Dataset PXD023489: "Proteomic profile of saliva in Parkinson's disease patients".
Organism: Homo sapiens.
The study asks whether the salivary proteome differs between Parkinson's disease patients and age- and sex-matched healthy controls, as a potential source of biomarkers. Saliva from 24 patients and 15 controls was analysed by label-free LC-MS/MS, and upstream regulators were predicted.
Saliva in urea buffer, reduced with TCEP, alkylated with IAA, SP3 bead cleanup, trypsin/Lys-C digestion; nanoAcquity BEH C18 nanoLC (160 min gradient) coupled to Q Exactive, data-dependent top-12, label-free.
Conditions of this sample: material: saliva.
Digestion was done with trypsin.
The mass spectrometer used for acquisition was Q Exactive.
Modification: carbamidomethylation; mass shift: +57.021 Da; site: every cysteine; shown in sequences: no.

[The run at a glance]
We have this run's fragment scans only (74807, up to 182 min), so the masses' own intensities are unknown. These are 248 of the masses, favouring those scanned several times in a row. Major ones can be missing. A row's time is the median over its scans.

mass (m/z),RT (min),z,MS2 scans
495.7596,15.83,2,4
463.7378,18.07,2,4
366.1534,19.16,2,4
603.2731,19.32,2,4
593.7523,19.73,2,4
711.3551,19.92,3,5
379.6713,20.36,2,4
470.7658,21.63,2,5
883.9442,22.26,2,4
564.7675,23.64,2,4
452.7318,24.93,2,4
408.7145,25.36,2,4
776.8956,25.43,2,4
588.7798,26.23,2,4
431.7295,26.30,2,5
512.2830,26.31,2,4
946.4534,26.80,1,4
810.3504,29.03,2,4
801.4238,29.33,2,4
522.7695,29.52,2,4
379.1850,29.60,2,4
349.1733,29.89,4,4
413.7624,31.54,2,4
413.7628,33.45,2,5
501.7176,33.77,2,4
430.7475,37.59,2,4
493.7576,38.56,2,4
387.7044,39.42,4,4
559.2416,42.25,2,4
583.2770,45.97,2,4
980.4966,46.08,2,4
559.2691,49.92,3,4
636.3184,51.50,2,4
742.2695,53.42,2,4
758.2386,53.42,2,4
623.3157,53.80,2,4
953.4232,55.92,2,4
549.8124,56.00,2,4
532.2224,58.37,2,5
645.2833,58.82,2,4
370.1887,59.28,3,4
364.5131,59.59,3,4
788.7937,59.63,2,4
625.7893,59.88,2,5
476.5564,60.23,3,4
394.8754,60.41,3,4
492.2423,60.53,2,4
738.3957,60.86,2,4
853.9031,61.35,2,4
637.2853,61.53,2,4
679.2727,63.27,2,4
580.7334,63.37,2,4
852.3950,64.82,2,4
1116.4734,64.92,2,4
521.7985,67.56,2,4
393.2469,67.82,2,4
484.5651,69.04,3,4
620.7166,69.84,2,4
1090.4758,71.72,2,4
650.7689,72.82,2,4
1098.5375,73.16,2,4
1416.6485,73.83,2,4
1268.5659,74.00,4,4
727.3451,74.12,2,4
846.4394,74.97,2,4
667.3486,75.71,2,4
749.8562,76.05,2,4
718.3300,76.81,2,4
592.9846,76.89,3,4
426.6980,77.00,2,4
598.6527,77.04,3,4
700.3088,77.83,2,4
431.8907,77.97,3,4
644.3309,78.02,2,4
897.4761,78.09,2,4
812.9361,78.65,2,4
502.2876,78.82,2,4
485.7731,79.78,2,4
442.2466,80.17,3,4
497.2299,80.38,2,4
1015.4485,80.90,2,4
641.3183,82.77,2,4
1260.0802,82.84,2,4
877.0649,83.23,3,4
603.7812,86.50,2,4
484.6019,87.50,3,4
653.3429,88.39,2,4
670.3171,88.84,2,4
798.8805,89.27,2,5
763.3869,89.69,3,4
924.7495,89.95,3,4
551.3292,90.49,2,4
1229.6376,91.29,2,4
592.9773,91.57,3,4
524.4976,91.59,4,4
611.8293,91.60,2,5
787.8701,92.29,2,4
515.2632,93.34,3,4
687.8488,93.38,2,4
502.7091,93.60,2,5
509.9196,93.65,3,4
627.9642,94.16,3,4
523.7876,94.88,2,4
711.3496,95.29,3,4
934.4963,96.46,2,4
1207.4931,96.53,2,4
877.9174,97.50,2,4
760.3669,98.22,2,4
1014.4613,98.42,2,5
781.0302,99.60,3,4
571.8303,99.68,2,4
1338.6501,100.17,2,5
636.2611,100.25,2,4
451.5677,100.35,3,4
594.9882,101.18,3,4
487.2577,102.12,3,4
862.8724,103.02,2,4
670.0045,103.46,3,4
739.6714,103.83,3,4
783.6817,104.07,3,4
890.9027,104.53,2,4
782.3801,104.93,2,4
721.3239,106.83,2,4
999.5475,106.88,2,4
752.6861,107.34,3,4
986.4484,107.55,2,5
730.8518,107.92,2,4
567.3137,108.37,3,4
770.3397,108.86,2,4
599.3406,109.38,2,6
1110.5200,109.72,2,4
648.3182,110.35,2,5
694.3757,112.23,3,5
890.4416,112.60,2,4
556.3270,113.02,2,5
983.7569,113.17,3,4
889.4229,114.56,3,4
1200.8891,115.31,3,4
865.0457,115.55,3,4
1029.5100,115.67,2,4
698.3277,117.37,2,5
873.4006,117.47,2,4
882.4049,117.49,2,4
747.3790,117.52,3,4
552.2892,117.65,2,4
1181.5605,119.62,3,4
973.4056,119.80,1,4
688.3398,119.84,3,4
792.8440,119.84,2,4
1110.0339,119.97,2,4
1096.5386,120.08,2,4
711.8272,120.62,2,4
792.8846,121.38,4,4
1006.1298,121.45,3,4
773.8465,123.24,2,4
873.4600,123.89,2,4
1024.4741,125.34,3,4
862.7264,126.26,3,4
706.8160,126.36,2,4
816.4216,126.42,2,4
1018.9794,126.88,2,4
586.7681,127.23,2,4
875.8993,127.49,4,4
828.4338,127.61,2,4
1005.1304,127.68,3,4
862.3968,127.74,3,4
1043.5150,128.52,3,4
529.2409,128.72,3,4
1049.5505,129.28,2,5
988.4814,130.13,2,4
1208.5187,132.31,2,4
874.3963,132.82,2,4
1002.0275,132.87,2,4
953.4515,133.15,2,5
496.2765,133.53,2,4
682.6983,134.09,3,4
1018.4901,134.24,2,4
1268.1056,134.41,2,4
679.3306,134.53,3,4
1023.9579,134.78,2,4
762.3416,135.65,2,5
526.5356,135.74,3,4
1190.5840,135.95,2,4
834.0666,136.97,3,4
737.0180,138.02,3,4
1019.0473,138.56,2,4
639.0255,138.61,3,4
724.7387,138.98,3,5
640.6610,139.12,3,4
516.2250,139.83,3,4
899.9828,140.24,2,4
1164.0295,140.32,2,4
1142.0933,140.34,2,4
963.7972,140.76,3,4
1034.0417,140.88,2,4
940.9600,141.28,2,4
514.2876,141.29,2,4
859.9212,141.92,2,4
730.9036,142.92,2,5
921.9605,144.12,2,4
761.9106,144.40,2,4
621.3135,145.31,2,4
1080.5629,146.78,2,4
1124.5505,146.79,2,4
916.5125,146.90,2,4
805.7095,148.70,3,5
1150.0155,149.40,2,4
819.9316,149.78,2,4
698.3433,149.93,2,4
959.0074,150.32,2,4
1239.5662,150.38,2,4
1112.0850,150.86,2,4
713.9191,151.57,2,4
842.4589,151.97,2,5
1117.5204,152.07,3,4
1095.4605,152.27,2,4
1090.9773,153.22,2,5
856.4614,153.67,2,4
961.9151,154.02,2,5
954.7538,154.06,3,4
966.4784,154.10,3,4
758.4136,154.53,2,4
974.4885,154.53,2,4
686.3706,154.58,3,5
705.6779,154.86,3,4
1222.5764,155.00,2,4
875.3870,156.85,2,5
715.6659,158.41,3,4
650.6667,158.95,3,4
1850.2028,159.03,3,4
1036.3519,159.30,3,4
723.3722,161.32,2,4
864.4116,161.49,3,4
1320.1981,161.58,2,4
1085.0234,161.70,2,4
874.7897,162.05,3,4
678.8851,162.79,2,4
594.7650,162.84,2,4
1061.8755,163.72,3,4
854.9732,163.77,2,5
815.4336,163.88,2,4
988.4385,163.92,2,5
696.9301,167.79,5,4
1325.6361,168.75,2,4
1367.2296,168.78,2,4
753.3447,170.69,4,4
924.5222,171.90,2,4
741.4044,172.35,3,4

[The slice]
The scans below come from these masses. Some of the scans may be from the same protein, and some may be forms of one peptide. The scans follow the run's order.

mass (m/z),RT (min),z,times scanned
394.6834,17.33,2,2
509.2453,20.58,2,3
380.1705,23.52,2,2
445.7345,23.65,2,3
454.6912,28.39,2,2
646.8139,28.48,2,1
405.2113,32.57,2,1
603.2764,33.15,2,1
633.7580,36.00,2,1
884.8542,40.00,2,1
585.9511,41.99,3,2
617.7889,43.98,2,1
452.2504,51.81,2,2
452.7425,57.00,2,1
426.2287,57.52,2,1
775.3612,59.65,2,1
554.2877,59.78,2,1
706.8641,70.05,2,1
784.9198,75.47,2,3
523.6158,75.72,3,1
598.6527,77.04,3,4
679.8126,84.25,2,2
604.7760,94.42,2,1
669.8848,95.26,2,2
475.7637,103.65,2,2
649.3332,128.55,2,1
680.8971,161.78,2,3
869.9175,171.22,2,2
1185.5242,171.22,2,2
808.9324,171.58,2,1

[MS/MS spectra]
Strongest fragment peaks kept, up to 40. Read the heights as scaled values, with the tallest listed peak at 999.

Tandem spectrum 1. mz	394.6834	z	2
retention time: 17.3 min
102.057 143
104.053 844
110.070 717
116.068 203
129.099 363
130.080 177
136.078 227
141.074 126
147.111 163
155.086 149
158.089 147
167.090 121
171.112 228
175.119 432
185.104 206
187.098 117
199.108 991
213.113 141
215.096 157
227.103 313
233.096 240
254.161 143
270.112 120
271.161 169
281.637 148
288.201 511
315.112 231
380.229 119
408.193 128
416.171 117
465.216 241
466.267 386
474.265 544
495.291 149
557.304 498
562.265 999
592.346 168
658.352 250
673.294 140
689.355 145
Call: PEPGCTK, probability 95%
From: Small proline-rich protein 3 (SPRR3, Q9UBC9)
Annotated peaks:
102.057 143 (unknown)
104.053 844 (unknown)
110.070 717 (unknown)
116.068 203 (unknown)
129.099 363 (unknown)
130.080 177 (unknown)
136.078 227 (unknown)
141.074 126 (unknown)
147.111 163 (y1)
155.086 149 (unknown)
158.089 147 (unknown)
167.090 121 (unknown)
171.112 228 (unknown)
175.119 432 (unknown)
185.104 206 (unknown)
187.098 117 (unknown)
199.108 991 (a2)
213.113 141 (unknown)
215.096 157 (unknown)
227.103 313 (b2)
233.096 240 (unknown)
254.161 143 (unknown)
270.112 120 (unknown)
271.161 169 (unknown)
281.637 148 (y5(2+))
288.201 511 (unknown)
315.112 231 (int(PGC))
380.229 119 (unknown)
408.193 128 (y3)
416.171 117 (unknown)
465.216 241 (y4)
466.267 386 (unknown)
474.265 544 (unknown)
495.291 149 (unknown)
557.304 498 (unknown)
562.265 999 (y5)
592.346 168 (unknown)
658.352 250 (unknown)
673.294 140 (y6-18)
689.355 145 (unknown)

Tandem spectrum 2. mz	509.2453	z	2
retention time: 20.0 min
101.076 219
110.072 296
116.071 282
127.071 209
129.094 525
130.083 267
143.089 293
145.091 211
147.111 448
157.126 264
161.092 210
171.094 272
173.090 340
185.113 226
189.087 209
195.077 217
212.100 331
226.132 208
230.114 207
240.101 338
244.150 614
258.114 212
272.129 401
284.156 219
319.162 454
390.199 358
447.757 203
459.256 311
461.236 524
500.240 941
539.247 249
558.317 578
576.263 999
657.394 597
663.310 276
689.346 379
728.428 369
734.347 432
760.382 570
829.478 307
Call: QEALDAAGDK, probability 99%
From: Thioredoxin (TXN, P10599)
Annotated peaks:
101.076 219 (unknown)
110.072 296 (unknown)
116.071 282 (unknown)
127.071 209 (unknown)
129.094 525 (unknown)
130.083 267 (unknown)
143.089 293 (unknown)
145.091 211 (unknown)
147.111 448 (y1)
157.126 264 (unknown)
161.092 210 (unknown)
171.094 272 (unknown)
173.090 340 (unknown)
185.113 226 (unknown)
189.087 209 (unknown)
195.077 217 (unknown)
212.100 331 (unknown)
226.132 208 (unknown)
230.114 207 (a2)
240.101 338 (b2-18)
244.150 614 (unknown)
258.114 212 (unknown)
272.129 401 (unknown)
284.156 219 (unknown)
319.162 454 (y3)
390.199 358 (y4)
447.757 203 (unknown)
459.256 311 (unknown)
461.236 524 (y5)
500.240 941 (p-18(2+))
539.247 249 (b5-18)
558.317 578 (unknown)
576.263 999 (y6)
657.394 597 (unknown)
663.310 276 (unknown)
689.346 379 (y7)
728.428 369 (unknown)
734.347 432 (unknown)
760.382 570 (y8)
829.478 307 (unknown)

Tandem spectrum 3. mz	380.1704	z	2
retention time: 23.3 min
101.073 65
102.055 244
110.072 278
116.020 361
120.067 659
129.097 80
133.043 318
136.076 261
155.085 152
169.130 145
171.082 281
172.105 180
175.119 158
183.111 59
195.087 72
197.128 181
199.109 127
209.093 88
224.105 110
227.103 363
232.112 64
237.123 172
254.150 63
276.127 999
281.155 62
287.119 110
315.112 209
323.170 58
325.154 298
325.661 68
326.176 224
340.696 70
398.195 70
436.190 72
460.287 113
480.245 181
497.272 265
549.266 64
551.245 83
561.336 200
Call: VPEPGCT, probability 90%
From: Small proline-rich protein 3 (SPRR3, Q9UBC9)
Annotated peaks:
101.073 65 (unknown)
102.055 244 (y1-18)
110.072 278 (unknown)
116.020 361 (unknown)
120.067 659 (y1)
129.097 80 (unknown)
133.043 318 (imm. C(cam))
136.076 261 (unknown)
155.085 152 (unknown)
169.130 145 (unknown)
171.082 281 (unknown)
172.105 180 (unknown)
175.119 158 (unknown)
183.111 59 (unknown)
195.087 72 (unknown)
197.128 181 (b2)
199.109 127 (unknown)
209.093 88 (unknown)
224.105 110 (unknown)
227.103 363 (unknown)
232.112 64 (unknown)
237.123 172 (unknown)
254.150 63 (unknown)
276.127 999 (unknown)
281.155 62 (unknown)
287.119 110 (unknown)
315.112 209 (unknown)
323.170 58 (unknown)
325.154 298 (unknown)
325.661 68 (unknown)
326.176 224 (b3)
340.696 70 (unknown)
398.195 70 (unknown)
436.190 72 (unknown)
460.287 113 (unknown)
480.245 181 (b5)
497.272 265 (unknown)
549.266 64 (unknown)
551.245 83 (unknown)
561.336 200 (unknown)

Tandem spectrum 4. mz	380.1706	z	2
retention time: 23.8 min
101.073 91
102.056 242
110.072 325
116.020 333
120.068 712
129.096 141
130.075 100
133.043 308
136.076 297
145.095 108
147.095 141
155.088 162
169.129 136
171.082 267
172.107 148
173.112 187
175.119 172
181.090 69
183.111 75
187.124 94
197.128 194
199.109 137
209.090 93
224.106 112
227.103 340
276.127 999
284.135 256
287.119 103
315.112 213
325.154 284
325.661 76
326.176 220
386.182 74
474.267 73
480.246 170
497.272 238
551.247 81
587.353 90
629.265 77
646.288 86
Call: no confident match

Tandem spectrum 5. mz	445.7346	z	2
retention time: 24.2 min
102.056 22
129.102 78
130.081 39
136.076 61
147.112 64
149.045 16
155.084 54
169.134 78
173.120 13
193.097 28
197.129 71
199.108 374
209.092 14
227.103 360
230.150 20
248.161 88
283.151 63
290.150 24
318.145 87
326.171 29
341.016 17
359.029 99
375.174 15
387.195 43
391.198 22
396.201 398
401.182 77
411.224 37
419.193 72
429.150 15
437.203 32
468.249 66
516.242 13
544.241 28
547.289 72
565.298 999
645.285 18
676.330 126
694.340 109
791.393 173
Call: VPEPGYTK, probability 99%
From: Small proline-rich protein 3 (SPRR3, Q9UBC9)
Annotated peaks:
102.056 22 (imm. E)
129.102 78 (y1-18)
130.081 39 (unknown)
136.076 61 (imm. Y)
147.112 64 (y1)
149.045 16 (unknown)
155.084 54 (unknown)
169.134 78 (a2)
173.120 13 (unknown)
193.097 28 (unknown)
197.129 71 (b2)
199.108 374 (int(PE-28))
209.092 14 (int(PE-18))
227.103 360 (int(PE))
230.150 20 (y2-18)
248.161 88 (y2)
283.151 63 (y5(2+))
290.150 24 (unknown)
318.145 87 (int(PGY))
326.171 29 (b3)
341.016 17 (unknown)
359.029 99 (unknown)
375.174 15 (unknown)
387.195 43 (y7-18(2+))
391.198 22 (unknown)
396.201 398 (y7(2+))
401.182 77 (unknown)
411.224 37 (y3)
419.193 72 (int(PGYT))
429.150 15 (unknown)
437.203 32 (unknown)
468.249 66 (y4)
516.242 13 (unknown)
544.241 28 (int(PEPGY))
547.289 72 (y5-18)
565.298 999 (y5)
645.285 18 (int(PEPGYT))
676.330 126 (y6-18)
694.340 109 (y6)
791.393 173 (y7)

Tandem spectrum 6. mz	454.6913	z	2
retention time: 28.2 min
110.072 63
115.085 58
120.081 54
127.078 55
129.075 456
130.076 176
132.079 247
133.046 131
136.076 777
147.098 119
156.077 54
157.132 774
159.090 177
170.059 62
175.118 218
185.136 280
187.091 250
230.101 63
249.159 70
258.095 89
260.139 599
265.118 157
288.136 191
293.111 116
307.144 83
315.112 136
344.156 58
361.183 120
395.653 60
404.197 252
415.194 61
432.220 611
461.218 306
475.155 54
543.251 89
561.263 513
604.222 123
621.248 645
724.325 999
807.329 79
Call: TWCGPCK, probability 99%
From: Thioredoxin (TXN, P10599)
Annotated peaks:
110.072 63 (unknown)
115.085 58 (unknown)
120.081 54 (unknown)
127.078 55 (unknown)
129.075 456 (unknown)
130.076 176 (unknown)
132.079 247 (unknown)
133.046 131 (unknown)
136.076 777 (unknown)
147.098 119 (unknown)
156.077 54 (unknown)
157.132 774 (unknown)
159.090 177 (imm. W)
170.059 62 (unknown)
175.118 218 (unknown)
185.136 280 (unknown)
187.091 250 (unknown)
230.101 63 (unknown)
249.159 70 (unknown)
258.095 89 (unknown)
260.139 599 (a2)
265.118 157 (unknown)
288.136 191 (b2)
293.111 116 (unknown)
307.144 83 (y2)
315.112 136 (int(CGP))
344.156 58 (unknown)
361.183 120 (unknown)
395.653 60 (y6-17(2+))
404.197 252 (y3)
415.194 61 (unknown)
432.220 611 (unknown)
461.218 306 (y4)
475.155 54 (unknown)
543.251 89 (unknown)
561.263 513 (unknown)
604.222 123 (y5-17)
621.248 645 (y5)
724.325 999 (unknown)
807.329 79 (y6)

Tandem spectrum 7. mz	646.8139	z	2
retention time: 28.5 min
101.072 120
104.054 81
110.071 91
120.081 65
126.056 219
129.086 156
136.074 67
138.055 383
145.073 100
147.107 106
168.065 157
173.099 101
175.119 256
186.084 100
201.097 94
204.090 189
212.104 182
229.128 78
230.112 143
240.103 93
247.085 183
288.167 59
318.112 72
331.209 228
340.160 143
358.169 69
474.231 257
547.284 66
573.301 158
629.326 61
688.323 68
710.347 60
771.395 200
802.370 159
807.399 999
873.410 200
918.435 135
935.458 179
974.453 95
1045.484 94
Call: AGTQQPYTDGVR, probability 99%
From: Junction plakoglobin (JUP, P14923)
Annotated peaks:
101.072 120 (a2)
104.054 81 (unknown)
110.071 91 (unknown)
120.081 65 (unknown)
126.056 219 (unknown)
129.086 156 (unknown)
136.074 67 (imm. Y)
138.055 383 (unknown)
145.073 100 (unknown)
147.107 106 (unknown)
168.065 157 (unknown)
173.099 101 (unknown)
175.119 256 (y1)
186.084 100 (unknown)
201.097 94 (unknown)
204.090 189 (unknown)
212.104 182 (b3-18)
229.128 78 (unknown)
230.112 143 (b3)
240.103 93 (unknown)
247.085 183 (unknown)
288.167 59 (unknown)
318.112 72 (unknown)
331.209 228 (y3)
340.160 143 (b4-18)
358.169 69 (b4)
474.231 257 (unknown)
547.284 66 (y5)
573.301 158 (unknown)
629.326 61 (unknown)
688.323 68 (unknown)
710.347 60 (y6)
771.395 200 (unknown)
802.370 159 (unknown)
807.399 999 (y7)
873.410 200 (unknown)
918.435 135 (y8-17)
935.458 179 (y8)
974.453 95 (unknown)
1045.484 94 (unknown)

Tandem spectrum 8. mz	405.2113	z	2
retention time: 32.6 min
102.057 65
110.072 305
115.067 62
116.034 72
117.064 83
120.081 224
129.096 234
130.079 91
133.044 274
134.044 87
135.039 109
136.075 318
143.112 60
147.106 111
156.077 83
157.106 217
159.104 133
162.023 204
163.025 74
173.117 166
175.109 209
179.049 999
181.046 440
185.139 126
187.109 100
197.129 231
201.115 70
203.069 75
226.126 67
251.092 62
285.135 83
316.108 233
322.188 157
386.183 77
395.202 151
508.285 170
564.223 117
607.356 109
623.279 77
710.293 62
Call: SDVLYGR, probability 45%
From: ADP-ribosyl cyclase/cyclic ADP-ribose hydrolase 2 (BST1, Q10588), if the peptide is right
Annotated peaks:
102.057 65 (unknown)
110.072 305 (unknown)
115.067 62 (unknown)
116.034 72 (unknown)
117.064 83 (unknown)
120.081 224 (unknown)
129.096 234 (unknown)
130.079 91 (unknown)
133.044 274 (unknown)
134.044 87 (unknown)
135.039 109 (unknown)
136.075 318 (imm. Y)
143.112 60 (unknown)
147.106 111 (unknown)
156.077 83 (unknown)
157.106 217 (unknown)
159.104 133 (unknown)
162.023 204 (unknown)
163.025 74 (unknown)
173.117 166 (unknown)
175.109 209 (unknown)
179.049 999 (unknown)
181.046 440 (unknown)
185.139 126 (unknown)
187.109 100 (unknown)
197.129 231 (unknown)
201.115 70 (unknown)
203.069 75 (b2)
226.126 67 (unknown)
251.092 62 (unknown)
285.135 83 (unknown)
316.108 233 (unknown)
322.188 157 (unknown)
386.183 77 (unknown)
395.202 151 (y3)
508.285 170 (y4)
564.223 117 (unknown)
607.356 109 (y5)
623.279 77 (unknown)
710.293 62 (unknown)

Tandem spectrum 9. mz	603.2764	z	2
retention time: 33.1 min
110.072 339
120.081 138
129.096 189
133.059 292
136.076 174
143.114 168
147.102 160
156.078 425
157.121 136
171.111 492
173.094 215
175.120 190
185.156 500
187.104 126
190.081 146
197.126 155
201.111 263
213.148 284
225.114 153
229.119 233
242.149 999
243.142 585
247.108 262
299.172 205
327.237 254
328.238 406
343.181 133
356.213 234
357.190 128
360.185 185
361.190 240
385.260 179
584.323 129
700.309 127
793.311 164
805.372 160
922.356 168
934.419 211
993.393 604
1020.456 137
Call: VLAEDEEMNR, probability 85%
From: Guanine nucleotide-binding protein G(i) subunit alpha-2 (GNAI2, P04899) (or a close relative)
Annotated peaks:
110.072 339 (unknown)
120.081 138 (unknown)
129.096 189 (unknown)
133.059 292 (unknown)
136.076 174 (unknown)
143.114 168 (unknown)
147.102 160 (unknown)
156.078 425 (unknown)
157.121 136 (unknown)
171.111 492 (unknown)
173.094 215 (unknown)
175.120 190 (y1)
185.156 500 (unknown)
187.104 126 (unknown)
190.081 146 (unknown)
197.126 155 (unknown)
201.111 263 (unknown)
213.148 284 (unknown)
225.114 153 (unknown)
229.119 233 (unknown)
242.149 999 (unknown)
243.142 585 (unknown)
247.108 262 (unknown)
299.172 205 (unknown)
327.237 254 (unknown)
328.238 406 (unknown)
343.181 133 (unknown)
356.213 234 (unknown)
357.190 128 (unknown)
360.185 185 (unknown)
361.190 240 (unknown)
385.260 179 (unknown)
584.323 129 (unknown)
700.309 127 (unknown)
793.311 164 (y6)
805.372 160 (unknown)
922.356 168 (y7)
934.419 211 (unknown)
993.393 604 (y8)
1020.456 137 (unknown)

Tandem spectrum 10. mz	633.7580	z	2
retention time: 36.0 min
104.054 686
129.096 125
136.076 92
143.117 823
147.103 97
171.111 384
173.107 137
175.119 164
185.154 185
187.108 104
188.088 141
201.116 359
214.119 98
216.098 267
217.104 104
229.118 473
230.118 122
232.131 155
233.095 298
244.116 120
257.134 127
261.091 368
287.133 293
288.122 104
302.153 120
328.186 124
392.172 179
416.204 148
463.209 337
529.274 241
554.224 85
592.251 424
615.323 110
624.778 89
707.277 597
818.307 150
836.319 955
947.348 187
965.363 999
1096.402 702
Call: GIMEEDEACGR, probability 99%
From: Junction plakoglobin (JUP, P14923)
Annotated peaks:
104.054 686 (imm. M)
129.096 125 (unknown)
136.076 92 (unknown)
143.117 823 (a2)
147.103 97 (unknown)
171.111 384 (b2)
173.107 137 (unknown)
175.119 164 (y1)
185.154 185 (unknown)
187.108 104 (unknown)
188.088 141 (unknown)
201.116 359 (unknown)
214.119 98 (unknown)
216.098 267 (unknown)
217.104 104 (unknown)
229.118 473 (unknown)
230.118 122 (unknown)
232.131 155 (unknown)
233.095 298 (int(ME-28))
244.116 120 (unknown)
257.134 127 (unknown)
261.091 368 (int(ME))
287.133 293 (unknown)
288.122 104 (unknown)
302.153 120 (b3)
328.186 124 (unknown)
392.172 179 (y3)
416.204 148 (unknown)
463.209 337 (y4)
529.274 241 (unknown)
554.224 85 (unknown)
592.251 424 (y5)
615.323 110 (unknown)
624.778 89 (unknown)
707.277 597 (y6)
818.307 150 (y7-18)
836.319 955 (y7)
947.348 187 (y8-18)
965.363 999 (y8)
1096.402 702 (y9)

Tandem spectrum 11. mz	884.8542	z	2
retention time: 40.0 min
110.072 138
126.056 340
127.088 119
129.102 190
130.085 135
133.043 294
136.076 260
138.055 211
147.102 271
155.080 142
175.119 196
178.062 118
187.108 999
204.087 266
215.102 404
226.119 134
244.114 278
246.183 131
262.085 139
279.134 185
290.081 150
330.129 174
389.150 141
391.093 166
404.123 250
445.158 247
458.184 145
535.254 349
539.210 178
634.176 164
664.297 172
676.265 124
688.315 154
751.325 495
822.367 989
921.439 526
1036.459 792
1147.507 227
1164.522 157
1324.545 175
Call: DVDDCQDVASECEVK, probability 99%
From: Thioredoxin (TXN, P10599)
Annotated peaks:
110.072 138 (unknown)
126.056 340 (unknown)
127.088 119 (unknown)
129.102 190 (y1-18)
130.085 135 (y1-17)
133.043 294 (imm. C(cam))
136.076 260 (unknown)
138.055 211 (unknown)
147.102 271 (unknown)
155.080 142 (unknown)
175.119 196 (unknown)
178.062 118 (unknown)
187.108 999 (a2)
204.087 266 (unknown)
215.102 404 (b2)
226.119 134 (unknown)
244.114 278 (unknown)
246.183 131 (y2)
262.085 139 (int(EC-28))
279.134 185 (unknown)
290.081 150 (int(EC))
330.129 174 (b3)
389.150 141 (int(CEV))
391.093 166 (int(DDC))
404.123 250 (int(DCQ))
445.158 247 (b4)
458.184 145 (unknown)
535.254 349 (y4)
539.210 178 (unknown)
634.176 164 (unknown)
664.297 172 (y5)
676.265 124 (unknown)
688.315 154 (unknown)
751.325 495 (y6)
822.367 989 (y7)
921.439 526 (y8)
1036.459 792 (y9)
1147.507 227 (y10-17)
1164.522 157 (y10)
1324.545 175 (y11)

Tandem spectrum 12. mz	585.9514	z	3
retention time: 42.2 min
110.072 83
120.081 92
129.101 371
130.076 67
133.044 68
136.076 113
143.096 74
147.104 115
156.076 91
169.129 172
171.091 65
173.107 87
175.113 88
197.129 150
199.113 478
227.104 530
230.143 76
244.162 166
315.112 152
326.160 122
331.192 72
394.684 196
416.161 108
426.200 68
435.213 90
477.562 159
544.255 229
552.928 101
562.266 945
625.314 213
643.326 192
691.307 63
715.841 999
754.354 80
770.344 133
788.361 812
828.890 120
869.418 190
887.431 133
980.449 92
Call: VPEPGCTKVPEPGCTK, probability 90%
From: Small proline-rich protein 3 (SPRR3, Q9UBC9)
Annotated peaks:
110.072 83 (unknown)
120.081 92 (unknown)
129.101 371 (y1-18)
130.076 67 (unknown)
133.044 68 (imm. C(cam))
136.076 113 (unknown)
143.096 74 (unknown)
147.104 115 (unknown)
156.076 91 (unknown)
169.129 172 (unknown)
171.091 65 (unknown)
173.107 87 (unknown)
175.113 88 (unknown)
197.129 150 (b2)
199.113 478 (unknown)
227.104 530 (int(PE))
230.143 76 (unknown)
244.162 166 (unknown)
315.112 152 (int(PGC))
326.160 122 (unknown)
331.192 72 (unknown)
394.684 196 (y7(2+))
416.161 108 (int(PGCT))
426.200 68 (unknown)
435.213 90 (b8(2+))
477.562 159 (y13(3+))
544.255 229 (y5-18)
552.928 101 (y15(3+))
562.266 945 (y5)
625.314 213 (unknown)
643.326 192 (int(PGCTKV))
691.307 63 (y6)
715.841 999 (y13(2+))
754.354 80 (unknown)
770.344 133 (y7-18)
788.361 812 (y7)
828.890 120 (y15(2+))
869.418 190 (b8)
887.431 133 (y8)
980.449 92 (unknown)

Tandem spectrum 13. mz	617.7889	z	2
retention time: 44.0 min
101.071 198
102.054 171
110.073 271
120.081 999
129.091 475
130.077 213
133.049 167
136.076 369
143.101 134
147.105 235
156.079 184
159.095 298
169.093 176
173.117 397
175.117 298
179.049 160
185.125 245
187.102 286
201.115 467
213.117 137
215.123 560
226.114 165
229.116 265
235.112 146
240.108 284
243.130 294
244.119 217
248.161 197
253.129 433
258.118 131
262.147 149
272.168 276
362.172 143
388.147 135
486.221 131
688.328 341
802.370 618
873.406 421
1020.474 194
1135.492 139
Call: VDFANAPEESR, probability 99%
From: Serpin B3 (SERPINB3, P29508)
Annotated peaks:
101.071 198 (unknown)
102.054 171 (imm. E)
110.073 271 (unknown)
120.081 999 (imm. F)
129.091 475 (unknown)
130.077 213 (unknown)
133.049 167 (unknown)
136.076 369 (unknown)
143.101 134 (unknown)
147.105 235 (unknown)
156.079 184 (unknown)
159.095 298 (unknown)
169.093 176 (unknown)
173.117 397 (unknown)
175.117 298 (y1)
179.049 160 (unknown)
185.125 245 (unknown)
187.102 286 (unknown)
201.115 467 (unknown)
213.117 137 (unknown)
215.123 560 (unknown)
226.114 165 (unknown)
229.116 265 (unknown)
235.112 146 (unknown)
240.108 284 (unknown)
243.130 294 (unknown)
244.119 217 (unknown)
248.161 197 (unknown)
253.129 433 (unknown)
258.118 131 (unknown)
262.147 149 (y2)
272.168 276 (unknown)
362.172 143 (b3)
388.147 135 (unknown)
486.221 131 (unknown)
688.328 341 (y6)
802.370 618 (y7)
873.406 421 (y8)
1020.474 194 (y9)
1135.492 139 (y10)

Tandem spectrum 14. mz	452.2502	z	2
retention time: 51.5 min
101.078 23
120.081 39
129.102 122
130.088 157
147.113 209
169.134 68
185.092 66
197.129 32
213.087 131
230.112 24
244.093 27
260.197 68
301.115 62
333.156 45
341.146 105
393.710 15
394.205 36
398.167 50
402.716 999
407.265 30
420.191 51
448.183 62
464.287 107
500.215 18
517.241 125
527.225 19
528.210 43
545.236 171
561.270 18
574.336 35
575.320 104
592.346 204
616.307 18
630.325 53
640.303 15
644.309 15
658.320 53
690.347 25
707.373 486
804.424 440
Call: VPDQGFIK, probability 99%
From: Small proline-rich protein 3 (SPRR3, Q9UBC9)
Annotated peaks:
101.078 23 (unknown)
120.081 39 (imm. F)
129.102 122 (y1-18)
130.088 157 (y1-17)
147.113 209 (y1)
169.134 68 (a2)
185.092 66 (int(PD-28))
197.129 32 (b2)
213.087 131 (int(PD))
230.112 24 (unknown)
244.093 27 (int(DQ))
260.197 68 (y2)
301.115 62 (int(DQG))
333.156 45 (int(QGF))
341.146 105 (int(PDQ))
393.710 15 (y7-18(2+))
394.205 36 (y7-17(2+))
398.167 50 (int(PDQG))
402.716 999 (y7(2+))
407.265 30 (y3)
420.191 51 (unknown)
448.183 62 (int(DQGF))
464.287 107 (y4)
500.215 18 (unknown)
517.241 125 (unknown)
527.225 19 (unknown)
528.210 43 (unknown)
545.236 171 (int(PDQGF))
561.270 18 (unknown)
574.336 35 (unknown)
575.320 104 (y5-17)
592.346 204 (y5)
616.307 18 (a6)
630.325 53 (unknown)
640.303 15 (unknown)
644.309 15 (b6)
658.320 53 (int(PDQGFI))
690.347 25 (y6-17)
707.373 486 (y6)
804.424 440 (y7)

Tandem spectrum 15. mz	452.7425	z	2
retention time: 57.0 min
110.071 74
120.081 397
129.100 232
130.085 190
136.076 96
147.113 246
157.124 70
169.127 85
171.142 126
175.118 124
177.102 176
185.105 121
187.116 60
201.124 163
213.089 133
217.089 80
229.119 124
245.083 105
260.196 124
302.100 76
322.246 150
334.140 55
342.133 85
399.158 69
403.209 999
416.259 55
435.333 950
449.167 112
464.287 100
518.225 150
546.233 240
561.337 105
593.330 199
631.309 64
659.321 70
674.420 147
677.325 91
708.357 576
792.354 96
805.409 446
Compared with scan 14, the neutral mass is about 0.98 Da heavier. Recurring here: scan 14's y1, y2 and y4. Shifted by that mass, divided by the ion's charge: that scan's y5 to 593.330, y6 to 708.357, y7 to 805.409, y7(2+) to 403.209.
Call: VPDQ[Deamidated]GFIK, probability 99%
From: Small proline-rich protein 3 (SPRR3, Q9UBC9)
Annotated peaks:
110.071 74 (unknown)
120.081 397 (imm. F)
129.100 232 (unknown)
130.085 190 (y1-17)
136.076 96 (unknown)
147.113 246 (y1)
157.124 70 (unknown)
169.127 85 (unknown)
171.142 126 (unknown)
175.118 124 (unknown)
177.102 176 (unknown)
185.105 121 (unknown)
187.116 60 (unknown)
201.124 163 (unknown)
213.089 133 (int(PD))
217.089 80 (unknown)
229.119 124 (unknown)
245.083 105 (unknown)
260.196 124 (y2)
302.100 76 (int(DQ[Deamidated]G))
322.246 150 (unknown)
334.140 55 (int(Q[Deamidated]GF))
342.133 85 (unknown)
399.158 69 (unknown)
403.209 999 (y7(2+))
416.259 55 (unknown)
435.333 950 (unknown)
449.167 112 (int(DQ[Deamidated]GF))
464.287 100 (y4)
518.225 150 (unknown)
546.233 240 (unknown)
561.337 105 (unknown)
593.330 199 (y5)
631.309 64 (unknown)
659.321 70 (unknown)
674.420 147 (unknown)
677.325 91 (unknown)
708.357 576 (y6)
792.354 96 (unknown)
805.409 446 (y7)

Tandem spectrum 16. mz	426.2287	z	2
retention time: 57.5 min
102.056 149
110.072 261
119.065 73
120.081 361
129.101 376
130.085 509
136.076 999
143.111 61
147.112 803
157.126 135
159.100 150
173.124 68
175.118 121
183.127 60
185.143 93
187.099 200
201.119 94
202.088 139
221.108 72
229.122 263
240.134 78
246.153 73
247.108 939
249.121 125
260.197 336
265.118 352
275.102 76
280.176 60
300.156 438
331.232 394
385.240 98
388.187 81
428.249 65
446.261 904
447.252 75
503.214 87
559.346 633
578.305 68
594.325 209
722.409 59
Call: EYLDAIK, probability 99%
From: Serpin B3 (SERPINB3, P29508) (or a close relative)
Annotated peaks:
102.056 149 (a1)
110.072 261 (unknown)
119.065 73 (unknown)
120.081 361 (unknown)
129.101 376 (y1-18)
130.085 509 (y1-17)
136.076 999 (imm. Y)
143.111 61 (unknown)
147.112 803 (y1)
157.126 135 (unknown)
159.100 150 (unknown)
173.124 68 (unknown)
175.118 121 (unknown)
183.127 60 (unknown)
185.143 93 (unknown)
187.099 200 (unknown)
201.119 94 (unknown)
202.088 139 (unknown)
221.108 72 (unknown)
229.122 263 (unknown)
240.134 78 (unknown)
246.153 73 (unknown)
247.108 939 (unknown)
249.121 125 (unknown)
260.197 336 (y2)
265.118 352 (a2)
275.102 76 (b2-18)
280.176 60 (y5(2+))
300.156 438 (int(LDA))
331.232 394 (y3)
385.240 98 (unknown)
388.187 81 (b3-18)
428.249 65 (y4-18)
446.261 904 (y4)
447.252 75 (unknown)
503.214 87 (b4-18)
559.346 633 (y5)
578.305 68 (unknown)
594.325 209 (unknown)
722.409 59 (y6)

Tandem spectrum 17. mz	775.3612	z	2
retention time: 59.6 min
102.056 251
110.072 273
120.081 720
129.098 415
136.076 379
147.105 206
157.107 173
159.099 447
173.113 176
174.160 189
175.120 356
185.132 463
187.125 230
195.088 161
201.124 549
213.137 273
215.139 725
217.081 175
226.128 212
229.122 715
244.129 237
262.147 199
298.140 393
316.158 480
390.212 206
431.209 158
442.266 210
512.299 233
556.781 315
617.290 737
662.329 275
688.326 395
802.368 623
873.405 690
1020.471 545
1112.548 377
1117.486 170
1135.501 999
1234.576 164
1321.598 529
Against scan 13, this peptide measures about 315.14 Da heavier. Shared peaks include scan 13's y1, y2, y6, y7, y8, y9 and y10.
Call: VESVDFANAPEESR, probability 99%
From: Serpin B3 (SERPINB3, P29508)
Annotated peaks:
102.056 251 (imm. E)
110.072 273 (unknown)
120.081 720 (imm. F)
129.098 415 (unknown)
136.076 379 (unknown)
147.105 206 (unknown)
157.107 173 (y1-18)
159.099 447 (unknown)
173.113 176 (unknown)
174.160 189 (unknown)
175.120 356 (y1)
185.132 463 (unknown)
187.125 230 (unknown)
195.088 161 (unknown)
201.124 549 (a2)
213.137 273 (unknown)
215.139 725 (unknown)
217.081 175 (int(ES))
226.128 212 (unknown)
229.122 715 (b2)
244.129 237 (unknown)
262.147 199 (y2)
298.140 393 (b3-18)
316.158 480 (unknown)
390.212 206 (unknown)
431.209 158 (unknown)
442.266 210 (unknown)
512.299 233 (unknown)
556.781 315 (unknown)
617.290 737 (y5)
662.329 275 (unknown)
688.326 395 (y6)
802.368 623 (y7)
873.405 690 (y8)
1020.471 545 (y9)
1112.548 377 (unknown)
1117.486 170 (y10-18)
1135.501 999 (y10)
1234.576 164 (y11)
1321.598 529 (y12)

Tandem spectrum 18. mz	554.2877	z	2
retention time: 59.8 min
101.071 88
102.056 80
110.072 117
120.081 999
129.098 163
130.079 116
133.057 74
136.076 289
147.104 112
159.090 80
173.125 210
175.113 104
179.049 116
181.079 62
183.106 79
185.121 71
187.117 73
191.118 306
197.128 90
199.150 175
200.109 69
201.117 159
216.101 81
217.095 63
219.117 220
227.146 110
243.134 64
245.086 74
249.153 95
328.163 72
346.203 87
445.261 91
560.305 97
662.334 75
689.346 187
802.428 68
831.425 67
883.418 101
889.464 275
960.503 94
Call: FASLEDVQAK, probability 99%
From: Serpin B3 (SERPINB3, P29508)
Annotated peaks:
101.071 88 (imm. Q)
102.056 80 (imm. E)
110.072 117 (unknown)
120.081 999 (imm. F)
129.098 163 (unknown)
130.079 116 (unknown)
133.057 74 (unknown)
136.076 289 (unknown)
147.104 112 (unknown)
159.090 80 (unknown)
173.125 210 (unknown)
175.113 104 (unknown)
179.049 116 (unknown)
181.079 62 (unknown)
183.106 79 (unknown)
185.121 71 (unknown)
187.117 73 (unknown)
191.118 306 (a2)
197.128 90 (unknown)
199.150 175 (unknown)
200.109 69 (unknown)
201.117 159 (unknown)
216.101 81 (unknown)
217.095 63 (unknown)
219.117 220 (b2)
227.146 110 (unknown)
243.134 64 (int(LE))
245.086 74 (unknown)
249.153 95 (unknown)
328.163 72 (unknown)
346.203 87 (y3)
445.261 91 (unknown)
560.305 97 (y5)
662.334 75 (unknown)
689.346 187 (y6)
802.428 68 (y7)
831.425 67 (unknown)
883.418 101 (unknown)
889.464 275 (y8)
960.503 94 (y9)

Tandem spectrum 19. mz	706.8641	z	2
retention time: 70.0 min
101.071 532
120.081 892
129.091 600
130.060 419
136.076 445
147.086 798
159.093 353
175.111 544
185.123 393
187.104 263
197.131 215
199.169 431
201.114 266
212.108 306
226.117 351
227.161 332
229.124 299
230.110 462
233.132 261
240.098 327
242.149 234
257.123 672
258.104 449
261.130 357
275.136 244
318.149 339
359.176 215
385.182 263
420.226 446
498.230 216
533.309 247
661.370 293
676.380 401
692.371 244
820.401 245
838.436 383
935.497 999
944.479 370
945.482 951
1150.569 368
Call: QTFTPPPQLQQQ, probability 55%
From: Small proline-rich protein 3 (SPRR3, Q9UBC9), if the peptide is right
Annotated peaks:
101.071 532 (a1)
120.081 892 (imm. F)
129.091 600 (unknown)
130.060 419 (unknown)
136.076 445 (unknown)
147.086 798 (unknown)
159.093 353 (unknown)
175.111 544 (unknown)
185.123 393 (unknown)
187.104 263 (unknown)
197.131 215 (unknown)
199.169 431 (unknown)
201.114 266 (unknown)
212.108 306 (unknown)
226.117 351 (unknown)
227.161 332 (unknown)
229.124 299 (unknown)
230.110 462 (b2)
233.132 261 (unknown)
240.098 327 (unknown)
242.149 234 (unknown)
257.123 672 (y2-18)
258.104 449 (y2-17)
261.130 357 (unknown)
275.136 244 (y2)
318.149 339 (unknown)
359.176 215 (b3-18)
385.182 263 (y3-18)
420.226 446 (int(PPPQ))
498.230 216 (unknown)
533.309 247 (int(PPPQL))
661.370 293 (int(PPPQLQ))
676.380 401 (unknown)
692.371 244 (int(PPQLQQ))
820.401 245 (unknown)
838.436 383 (y7)
935.497 999 (y8)
944.479 370 (unknown)
945.482 951 (unknown)
1150.569 368 (unknown)

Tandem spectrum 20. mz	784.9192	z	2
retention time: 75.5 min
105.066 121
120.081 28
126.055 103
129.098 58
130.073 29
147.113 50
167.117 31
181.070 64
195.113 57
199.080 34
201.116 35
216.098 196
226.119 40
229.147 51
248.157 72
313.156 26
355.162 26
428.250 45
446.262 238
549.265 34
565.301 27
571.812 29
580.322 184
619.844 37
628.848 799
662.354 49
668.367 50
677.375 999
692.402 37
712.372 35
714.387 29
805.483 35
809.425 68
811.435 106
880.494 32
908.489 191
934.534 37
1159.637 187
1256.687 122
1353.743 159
Call: SQPPPQEIFVPTTK, probability 99%
From: Small proline-rich protein 3 (SPRR3, Q9UBC9)
Annotated peaks:
105.066 121 (unknown)
120.081 28 (imm. F)
126.055 103 (unknown)
129.098 58 (unknown)
130.073 29 (unknown)
147.113 50 (y1)
167.117 31 (int(PP-28))
181.070 64 (unknown)
195.113 57 (int(PP))
199.080 34 (unknown)
201.116 35 (unknown)
216.098 196 (b2)
226.119 40 (int(QP))
229.147 51 (unknown)
248.157 72 (unknown)
313.156 26 (unknown)
355.162 26 (int(PQE))
428.250 45 (y4-18)
446.262 238 (y4)
549.265 34 (int(PPPQE))
565.301 27 (int(PPQEI))
571.812 29 (y10-17(2+))
580.322 184 (y10(2+))
619.844 37 (y11-18(2+))
628.848 799 (y11(2+))
662.354 49 (int(PPPQEI))
668.367 50 (y12-18(2+))
677.375 999 (y12(2+))
692.402 37 (y6)
712.372 35 (int(PPQEIF))
714.387 29 (int(PQEIFV))
805.483 35 (y7)
809.425 68 (unknown)
811.435 106 (unknown)
880.494 32 (unknown)
908.489 191 (unknown)
934.534 37 (y8)
1159.637 187 (y10)
1256.687 122 (y11)
1353.743 159 (y12)

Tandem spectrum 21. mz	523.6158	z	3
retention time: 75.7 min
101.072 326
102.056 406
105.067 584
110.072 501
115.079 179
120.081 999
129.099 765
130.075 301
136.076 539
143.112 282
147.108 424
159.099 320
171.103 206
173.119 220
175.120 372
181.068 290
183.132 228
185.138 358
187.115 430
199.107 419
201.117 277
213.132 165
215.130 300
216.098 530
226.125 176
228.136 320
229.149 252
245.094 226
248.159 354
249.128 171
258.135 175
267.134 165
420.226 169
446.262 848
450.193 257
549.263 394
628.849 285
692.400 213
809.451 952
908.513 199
The same neutral mass as scan 20, at another charge and at about the same time. Recurring here: scan 20's b2, y4, y6 and y11(2+).
Call: SQPPPQEIFVPTTK, probability 80%
From: Small proline-rich protein 3 (SPRR3, Q9UBC9), if the peptide is right
Annotated peaks:
101.072 326 (imm. Q)
102.056 406 (imm. E)
105.067 584 (unknown)
110.072 501 (unknown)
115.079 179 (unknown)
120.081 999 (imm. F)
129.099 765 (unknown)
130.075 301 (unknown)
136.076 539 (unknown)
143.112 282 (unknown)
147.108 424 (unknown)
159.099 320 (unknown)
171.103 206 (unknown)
173.119 220 (unknown)
175.120 372 (unknown)
181.068 290 (unknown)
183.132 228 (unknown)
185.138 358 (unknown)
187.115 430 (unknown)
199.107 419 (unknown)
201.117 277 (unknown)
213.132 165 (unknown)
215.130 300 (unknown)
216.098 530 (b2)
226.125 176 (unknown)
228.136 320 (unknown)
229.149 252 (unknown)
245.094 226 (unknown)
248.159 354 (y2)
249.128 171 (unknown)
258.135 175 (unknown)
267.134 165 (unknown)
420.226 169 (int(QPPP))
446.262 848 (y4)
450.193 257 (unknown)
549.263 394 (unknown)
628.849 285 (y11(2+))
692.400 213 (y6)
809.451 952 (unknown)
908.513 199 (unknown)

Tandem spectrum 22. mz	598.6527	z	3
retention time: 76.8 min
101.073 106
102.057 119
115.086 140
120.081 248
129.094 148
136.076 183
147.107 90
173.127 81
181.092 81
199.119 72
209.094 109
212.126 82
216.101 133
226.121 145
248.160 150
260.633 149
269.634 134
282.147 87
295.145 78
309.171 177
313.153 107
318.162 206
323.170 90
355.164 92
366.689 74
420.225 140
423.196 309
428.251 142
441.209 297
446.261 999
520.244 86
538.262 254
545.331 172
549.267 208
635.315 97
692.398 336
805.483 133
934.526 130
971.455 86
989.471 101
Relative to scan 20, the neutral mass is about 225.11 Da heavier. Shared peaks include that scan's y4, y6, y7 and y8. Shifted by that mass: scan 20's b2 to 441.209 (b4 here).
Call: QPSQPPPQEIFVPTTK, probability 90%; or PQSQPPPQEIFVPTTK, probability 10%
From: Small proline-rich protein 3 (SPRR3, Q9UBC9)
Annotated peaks for the first candidate:
101.073 106 (unknown)
102.057 119 (imm. E)
115.086 140 (unknown)
120.081 248 (imm. F)
129.094 148 (unknown)
136.076 183 (unknown)
147.107 90 (unknown)
173.127 81 (unknown)
181.092 81 (unknown)
199.119 72 (unknown)
209.094 109 (b2-17)
212.126 82 (unknown)
216.101 133 (unknown)
226.121 145 (b2)
248.160 150 (y2)
260.633 149 (unknown)
269.634 134 (unknown)
282.147 87 (unknown)
295.145 78 (unknown)
309.171 177 (unknown)
313.153 107 (b3)
318.162 206 (unknown)
323.170 90 (int(QPP))
355.164 92 (int(PQE))
366.689 74 (unknown)
420.225 140 (int(QPPP))
423.196 309 (b4-18)
428.251 142 (y4-18)
441.209 297 (b4)
446.261 999 (y4)
520.244 86 (unknown)
538.262 254 (b5)
545.331 172 (y5)
549.267 208 (int(PPPQE))
635.315 97 (b6)
692.398 336 (y6)
805.483 133 (y7)
934.526 130 (y8)
971.455 86 (b9-18)
989.471 101 (b9)

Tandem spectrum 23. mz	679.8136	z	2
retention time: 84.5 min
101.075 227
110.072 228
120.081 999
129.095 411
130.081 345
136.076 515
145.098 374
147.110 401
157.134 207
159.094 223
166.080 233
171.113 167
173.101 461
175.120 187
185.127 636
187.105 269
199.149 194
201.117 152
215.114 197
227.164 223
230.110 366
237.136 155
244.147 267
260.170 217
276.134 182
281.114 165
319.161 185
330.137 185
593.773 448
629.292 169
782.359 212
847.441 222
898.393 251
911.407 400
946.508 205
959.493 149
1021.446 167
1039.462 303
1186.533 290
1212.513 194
Call: TAFQEALDAAGDK plus a sodium ion in place of a proton (+21.982 Da), site not determined, probability 90%
From: Thioredoxin (TXN, P10599)
Annotated peaks:
101.075 227 (unknown)
110.072 228 (unknown)
120.081 999 (imm. F)
129.095 411 (unknown)
130.081 345 (unknown)
136.076 515 (unknown)
145.098 374 (a2)
147.110 401 (unknown)
157.134 207 (unknown)
159.094 223 (unknown)
166.080 233 (unknown)
171.113 167 (unknown)
173.101 461 (unknown)
175.120 187 (unknown)
185.127 636 (unknown)
187.105 269 (unknown)
199.149 194 (unknown)
201.117 152 (unknown)
215.114 197 (unknown)
227.164 223 (unknown)
230.110 366 (unknown)
237.136 155 (unknown)
244.147 267 (unknown)
260.170 217 (unknown)
276.134 182 (unknown)
281.114 165 (unknown)
319.161 185 (y3)
330.137 185 (unknown)
593.773 448 (y11(2+))
629.292 169 (y12(2+))
782.359 212 (y8)
847.441 222 (unknown)
898.393 251 (b8)
911.407 400 (y9)
946.508 205 (unknown)
959.493 149 (unknown)
1021.446 167 (y10-18)
1039.462 303 (y10)
1186.533 290 (y11)
1212.513 194 (b12)

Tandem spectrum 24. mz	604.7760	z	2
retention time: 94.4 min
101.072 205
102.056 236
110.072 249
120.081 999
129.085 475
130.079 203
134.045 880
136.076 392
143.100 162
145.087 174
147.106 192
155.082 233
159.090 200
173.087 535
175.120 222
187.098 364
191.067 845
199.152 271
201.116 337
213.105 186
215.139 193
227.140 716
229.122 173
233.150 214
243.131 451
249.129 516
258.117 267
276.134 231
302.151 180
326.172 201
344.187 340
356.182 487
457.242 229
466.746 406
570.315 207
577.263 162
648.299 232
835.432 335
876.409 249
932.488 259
Call: TAFQEALDAAGD, probability 85%
From: Thioredoxin (TXN, P10599)
Annotated peaks:
101.072 205 (imm. Q)
102.056 236 (imm. E)
110.072 249 (unknown)
120.081 999 (imm. F)
129.085 475 (unknown)
130.079 203 (unknown)
134.045 880 (y1)
136.076 392 (unknown)
143.100 162 (unknown)
145.087 174 (unknown)
147.106 192 (unknown)
155.082 233 (b2-18)
159.090 200 (unknown)
173.087 535 (unknown)
175.120 222 (unknown)
187.098 364 (unknown)
191.067 845 (y2)
199.152 271 (unknown)
201.116 337 (unknown)
213.105 186 (unknown)
215.139 193 (unknown)
227.140 716 (unknown)
229.122 173 (unknown)
233.150 214 (unknown)
243.131 451 (unknown)
249.129 516 (unknown)
258.117 267 (unknown)
276.134 231 (unknown)
302.151 180 (b3-18)
326.172 201 (unknown)
344.187 340 (unknown)
356.182 487 (unknown)
457.242 229 (unknown)
466.746 406 (unknown)
570.315 207 (unknown)
577.263 162 (b5)
648.299 232 (b6)
835.432 335 (unknown)
876.409 249 (b8)
932.488 259 (unknown)

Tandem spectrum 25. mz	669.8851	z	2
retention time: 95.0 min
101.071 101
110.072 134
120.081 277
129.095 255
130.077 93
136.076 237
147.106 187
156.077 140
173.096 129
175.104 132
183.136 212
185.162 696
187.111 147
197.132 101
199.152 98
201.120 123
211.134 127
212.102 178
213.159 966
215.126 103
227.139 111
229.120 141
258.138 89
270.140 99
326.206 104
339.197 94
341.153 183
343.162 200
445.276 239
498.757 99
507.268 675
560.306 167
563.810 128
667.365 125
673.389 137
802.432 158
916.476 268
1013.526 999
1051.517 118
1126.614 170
Call: VLLPNEIDGLQK, probability 99%
From: Serpin B3 (SERPINB3, P29508) (or a close relative)
Annotated peaks:
101.071 101 (imm. Q)
110.072 134 (unknown)
120.081 277 (unknown)
129.095 255 (unknown)
130.077 93 (unknown)
136.076 237 (unknown)
147.106 187 (unknown)
156.077 140 (unknown)
173.096 129 (unknown)
175.104 132 (unknown)
183.136 212 (unknown)
185.162 696 (a2)
187.111 147 (unknown)
197.132 101 (unknown)
199.152 98 (unknown)
201.120 123 (unknown)
211.134 127 (unknown)
212.102 178 (int(PN))
213.159 966 (b2)
215.126 103 (unknown)
227.139 111 (unknown)
229.120 141 (int(ID))
258.138 89 (unknown)
270.140 99 (unknown)
326.206 104 (unknown)
339.197 94 (unknown)
341.153 183 (unknown)
343.162 200 (unknown)
445.276 239 (y4)
498.757 99 (y9-17(2+))
507.268 675 (y9(2+))
560.306 167 (y5)
563.810 128 (y10(2+))
667.365 125 (unknown)
673.389 137 (y6)
802.432 158 (y7)
916.476 268 (y8)
1013.526 999 (y9)
1051.517 118 (unknown)
1126.614 170 (y10)

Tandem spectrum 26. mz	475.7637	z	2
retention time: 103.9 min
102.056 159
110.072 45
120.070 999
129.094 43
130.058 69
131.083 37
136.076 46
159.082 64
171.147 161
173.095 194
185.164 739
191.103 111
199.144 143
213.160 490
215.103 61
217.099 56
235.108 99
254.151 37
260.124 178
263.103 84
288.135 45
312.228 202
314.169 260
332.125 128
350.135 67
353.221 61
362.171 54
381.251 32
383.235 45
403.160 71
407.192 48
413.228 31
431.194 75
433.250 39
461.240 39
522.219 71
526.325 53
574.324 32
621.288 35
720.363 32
Call: LVVVDFSAT, probability 98%
From: Thioredoxin (TXN, P10599)
Annotated peaks:
102.056 159 (y1-18)
110.072 45 (unknown)
120.070 999 (unknown)
129.094 43 (unknown)
130.058 69 (unknown)
131.083 37 (unknown)
136.076 46 (unknown)
159.082 64 (unknown)
171.147 161 (int(VV-28))
173.095 194 (y2-18)
185.164 739 (a2)
191.103 111 (y2)
199.144 143 (int(VV))
213.160 490 (b2)
215.103 61 (int(VD))
217.099 56 (int(FS-18))
235.108 99 (int(FS))
254.151 37 (unknown)
260.124 178 (y3-18)
263.103 84 (int(DF))
288.135 45 (unknown)
312.228 202 (b3)
314.169 260 (int(VVD))
332.125 128 (int(DFS-18))
350.135 67 (int(DFS))
353.221 61 (unknown)
362.171 54 (int(VDF))
381.251 32 (unknown)
383.235 45 (unknown)
403.160 71 (unknown)
407.192 48 (y4-18)
413.228 31 (unknown)
431.194 75 (unknown)
433.250 39 (unknown)
461.240 39 (int(VVDF))
522.219 71 (y5-18)
526.325 53 (b5)
574.324 32 (unknown)
621.288 35 (y6-18)
720.363 32 (y7-18)

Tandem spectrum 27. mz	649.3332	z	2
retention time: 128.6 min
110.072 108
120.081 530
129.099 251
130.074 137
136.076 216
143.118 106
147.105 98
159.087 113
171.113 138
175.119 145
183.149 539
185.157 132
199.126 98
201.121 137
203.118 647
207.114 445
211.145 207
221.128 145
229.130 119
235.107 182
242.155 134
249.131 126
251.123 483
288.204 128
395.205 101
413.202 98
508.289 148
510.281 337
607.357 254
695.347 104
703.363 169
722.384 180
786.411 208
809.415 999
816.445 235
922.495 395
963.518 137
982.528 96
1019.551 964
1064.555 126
Call: FMPLSDVLYGR, probability 99%
From: ADP-ribosyl cyclase/cyclic ADP-ribose hydrolase 2 (BST1, Q10588)
Annotated peaks:
110.072 108 (unknown)
120.081 530 (imm. F)
129.099 251 (unknown)
130.074 137 (unknown)
136.076 216 (imm. Y)
143.118 106 (unknown)
147.105 98 (unknown)
159.087 113 (unknown)
171.113 138 (unknown)
175.119 145 (y1)
183.149 539 (int(PL-28))
185.157 132 (unknown)
199.126 98 (unknown)
201.121 137 (unknown)
203.118 647 (unknown)
207.114 445 (unknown)
211.145 207 (int(PL))
221.128 145 (unknown)
229.130 119 (unknown)
235.107 182 (unknown)
242.155 134 (unknown)
249.131 126 (unknown)
251.123 483 (a2)
288.204 128 (unknown)
395.205 101 (y3)
413.202 98 (int(PLSD))
508.289 148 (y4)
510.281 337 (y9(2+))
607.357 254 (y5)
695.347 104 (unknown)
703.363 169 (unknown)
722.384 180 (y6)
786.411 208 (unknown)
809.415 999 (y7)
816.445 235 (unknown)
922.495 395 (y8)
963.518 137 (unknown)
982.528 96 (unknown)
1019.551 964 (y9)
1064.555 126 (unknown)

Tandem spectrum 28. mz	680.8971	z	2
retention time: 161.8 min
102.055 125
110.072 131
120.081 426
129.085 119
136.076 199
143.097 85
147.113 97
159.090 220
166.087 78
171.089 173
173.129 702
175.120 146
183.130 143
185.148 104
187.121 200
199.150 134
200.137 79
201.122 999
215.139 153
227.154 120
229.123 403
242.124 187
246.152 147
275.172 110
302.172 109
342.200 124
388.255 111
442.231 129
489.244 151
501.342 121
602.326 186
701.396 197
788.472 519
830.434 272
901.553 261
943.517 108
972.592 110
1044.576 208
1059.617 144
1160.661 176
Call: SITSALGMVLLGAK, probability 99%
From: Serpin B3 (SERPINB3, P29508) (or a close relative)
Annotated peaks:
102.055 125 (unknown)
110.072 131 (unknown)
120.081 426 (unknown)
129.085 119 (unknown)
136.076 199 (unknown)
143.097 85 (unknown)
147.113 97 (y1)
159.090 220 (unknown)
166.087 78 (unknown)
171.089 173 (unknown)
173.129 702 (a2)
175.120 146 (unknown)
183.130 143 (unknown)
185.148 104 (unknown)
187.121 200 (unknown)
199.150 134 (unknown)
200.137 79 (unknown)
201.122 999 (b2)
215.139 153 (int(IT))
227.154 120 (unknown)
229.123 403 (unknown)
242.124 187 (unknown)
246.152 147 (unknown)
275.172 110 (y3)
302.172 109 (b3)
342.200 124 (unknown)
388.255 111 (y4)
442.231 129 (b5-18)
489.244 151 (unknown)
501.342 121 (y5)
602.326 186 (unknown)
701.396 197 (unknown)
788.472 519 (y8)
830.434 272 (unknown)
901.553 261 (y9)
943.517 108 (unknown)
972.592 110 (y10)
1044.576 208 (unknown)
1059.617 144 (y11)
1160.661 176 (y12)

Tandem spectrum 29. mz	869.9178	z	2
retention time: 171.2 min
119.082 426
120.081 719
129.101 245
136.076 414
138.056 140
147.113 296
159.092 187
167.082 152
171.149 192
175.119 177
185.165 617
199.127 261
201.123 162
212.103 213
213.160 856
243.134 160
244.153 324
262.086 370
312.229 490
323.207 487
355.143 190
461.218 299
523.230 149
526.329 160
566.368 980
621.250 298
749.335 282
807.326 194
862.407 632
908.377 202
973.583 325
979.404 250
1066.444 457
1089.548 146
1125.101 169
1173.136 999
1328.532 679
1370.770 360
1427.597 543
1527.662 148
Against scan 26, this peptide measures about 788.31 Da heavier. Shared peaks include that scan's b2, b3 and b5.
Call: LVVVDFSATWCGPCK, probability 99%
From: Thioredoxin (TXN, P10599)
Annotated peaks:
119.082 426 (unknown)
120.081 719 (imm. F)
129.101 245 (y1-18)
136.076 414 (unknown)
138.056 140 (unknown)
147.113 296 (y1)
159.092 187 (imm. W)
167.082 152 (unknown)
171.149 192 (unknown)
175.119 177 (unknown)
185.165 617 (a2)
199.127 261 (unknown)
201.123 162 (unknown)
212.103 213 (unknown)
213.160 856 (b2)
243.134 160 (unknown)
244.153 324 (unknown)
262.086 370 (unknown)
312.229 490 (b3)
323.207 487 (unknown)
355.143 190 (unknown)
461.218 299 (y4)
523.230 149 (unknown)
526.329 160 (b5)
566.368 980 (unknown)
621.250 298 (y5)
749.335 282 (unknown)
807.326 194 (y6)
862.407 632 (unknown)
908.377 202 (y7)
973.583 325 (unknown)
979.404 250 (unknown)
1066.444 457 (y9)
1089.548 146 (unknown)
1125.101 169 (unknown)
1173.136 999 (unknown)
1328.532 679 (y11)
1370.770 360 (unknown)
1427.597 543 (unknown)
1527.662 148 (unknown)

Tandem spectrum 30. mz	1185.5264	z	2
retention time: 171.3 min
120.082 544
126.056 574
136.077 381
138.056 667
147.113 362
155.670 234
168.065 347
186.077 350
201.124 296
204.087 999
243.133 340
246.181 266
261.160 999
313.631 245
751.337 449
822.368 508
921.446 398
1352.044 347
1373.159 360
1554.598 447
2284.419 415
Against scan 11, this peptide measures about 601.34 Da heavier. The peaks in common include scan 11's y2, y6, y7 and y8.
Call: IFLEVDVDDCQDVASECEVK, probability 90%
From: Thioredoxin (TXN, P10599)
Annotated peaks:
120.082 544 (imm. F)
126.056 574 (unknown)
136.077 381 (unknown)
138.056 667 (unknown)
147.113 362 (y1)
155.670 234 (unknown)
168.065 347 (unknown)
186.077 350 (unknown)
201.124 296 (unknown)
204.087 999 (unknown)
243.133 340 (int(LE))
246.181 266 (y2)
261.160 999 (b2)
313.631 245 (unknown)
751.337 449 (y6)
822.368 508 (y7)
921.446 398 (y8)
1352.044 347 (unknown)
1373.159 360 (unknown)
1554.598 447 (y13)
2284.419 415 (unknown)

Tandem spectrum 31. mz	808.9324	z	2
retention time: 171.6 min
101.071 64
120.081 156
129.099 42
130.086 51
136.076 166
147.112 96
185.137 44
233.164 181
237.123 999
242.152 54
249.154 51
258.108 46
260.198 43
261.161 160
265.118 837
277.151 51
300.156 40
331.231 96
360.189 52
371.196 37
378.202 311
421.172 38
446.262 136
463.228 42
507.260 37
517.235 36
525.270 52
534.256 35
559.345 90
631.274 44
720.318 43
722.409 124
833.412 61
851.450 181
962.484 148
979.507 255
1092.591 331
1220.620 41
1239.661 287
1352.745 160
Compared with scan 16, the neutral mass is about 765.41 Da heavier. Shared peaks include that scan's y1, y2, y3, y4, y5 and y6.
Call: TYLFLQEYLDAIK, probability 99%
From: Serpin B3 (SERPINB3, P29508)
Annotated peaks:
101.071 64 (imm. Q)
120.081 156 (imm. F)
129.099 42 (unknown)
130.086 51 (y1-17)
136.076 166 (imm. Y)
147.112 96 (y1)
185.137 44 (unknown)
233.164 181 (int(LF-28))
237.123 999 (a2)
242.152 54 (int(LQ))
249.154 51 (unknown)
258.108 46 (int(QE))
260.198 43 (y2)
261.161 160 (int(LF))
265.118 837 (b2)
277.151 51 (unknown)
300.156 40 (int(LDA))
331.231 96 (y3)
360.189 52 (b3-18)
371.196 37 (unknown)
378.202 311 (b3)
421.172 38 (int(QEY))
446.262 136 (y4)
463.228 42 (unknown)
507.260 37 (b4-18)
517.235 36 (unknown)
525.270 52 (b4)
534.256 35 (int(LQEY))
559.345 90 (y5)
631.274 44 (unknown)
720.318 43 (unknown)
722.409 124 (y6)
833.412 61 (unknown)
851.450 181 (y7)
962.484 148 (y8-17)
979.507 255 (y8)
1092.591 331 (y9)
1220.620 41 (unknown)
1239.661 287 (y10)
1352.745 160 (y11)

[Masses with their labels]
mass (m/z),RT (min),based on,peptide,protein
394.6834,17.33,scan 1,PEPGCTK,SPRR3
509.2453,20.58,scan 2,QEALDAAGDK,TXN
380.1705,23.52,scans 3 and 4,VPEPGCT,SPRR3
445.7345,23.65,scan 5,VPEPGYTK,SPRR3
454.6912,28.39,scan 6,TWCGPCK,TXN
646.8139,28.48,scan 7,AGTQQPYTDGVR,JUP
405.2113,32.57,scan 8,SDVLYGR (only a guess),"BST1, if the peptide is right"
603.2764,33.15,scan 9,VLAEDEEMNR,GNAI2 (or a close relative)
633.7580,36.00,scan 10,GIMEEDEACGR,JUP
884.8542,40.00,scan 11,DVDDCQDVASECEVK,TXN
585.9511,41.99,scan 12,VPEPGCTKVPEPGCTK,SPRR3
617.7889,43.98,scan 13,VDFANAPEESR,SERPINB3
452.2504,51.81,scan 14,VPDQGFIK,SPRR3
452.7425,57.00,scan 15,VPDQ[Deamidated]GFIK,SPRR3
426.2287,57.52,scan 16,EYLDAIK,SERPINB3 (or a close relative)
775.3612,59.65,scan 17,VESVDFANAPEESR,SERPINB3
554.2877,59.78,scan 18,FASLEDVQAK,SERPINB3
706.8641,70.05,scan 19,QTFTPPPQLQQQ (uncertain),"SPRR3, if the peptide is right"
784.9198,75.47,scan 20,SQPPPQEIFVPTTK,SPRR3
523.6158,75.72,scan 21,SQPPPQEIFVPTTK (uncertain),"SPRR3, if the peptide is right"
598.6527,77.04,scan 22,QPSQPPPQEIFVPTTK,SPRR3
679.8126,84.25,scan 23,"TAFQEALDAAGDK plus a sodium ion in place of a proton (+21.982 Da), site not determined",TXN
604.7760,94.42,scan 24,TAFQEALDAAGD,TXN
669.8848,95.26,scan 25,VLLPNEIDGLQK,SERPINB3 (or a close relative)
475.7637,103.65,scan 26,LVVVDFSAT,TXN
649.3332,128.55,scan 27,FMPLSDVLYGR,BST1
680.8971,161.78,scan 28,SITSALGMVLLGAK,SERPINB3 (or a close relative)
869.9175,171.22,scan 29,LVVVDFSATWCGPCK,TXN
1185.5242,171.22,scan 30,IFLEVDVDDCQDVASECEVK,TXN
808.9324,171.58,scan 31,TYLFLQEYLDAIK,SERPINB3

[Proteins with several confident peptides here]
- Scans 1, 3, 5, 12, 14, 15, 20 and 22: 7 peptides of Small proline-rich protein 3 (SPRR3, Q9UBC9). These scans cover residues 23-38, 54-76, 101-108 and 117-124 of its 169 residues. Scans 19 and 21 may belong here too.
- Scans 2, 6, 11, 23, 24, 26, 29 and 30: 8 peptides of Thioredoxin (TXN, P10599). These scans cover residues 9-36 and 53-72 of its 105 residues.
- Scans 7 and 10: 2 peptides of Junction plakoglobin (JUP, P14923). These scans cover residues 41-51 and 544-555 of its 745 residues.
- Scans 13, 16, 17, 18, 25, 28 and 31: 7 peptides of Serpin B3 (SERPINB3, P29508). These scans cover residues 33-46, 112-124, 131-144, 221-230 and 245-256 of its 390 residues. 3 of the peptides could also come from a close relative.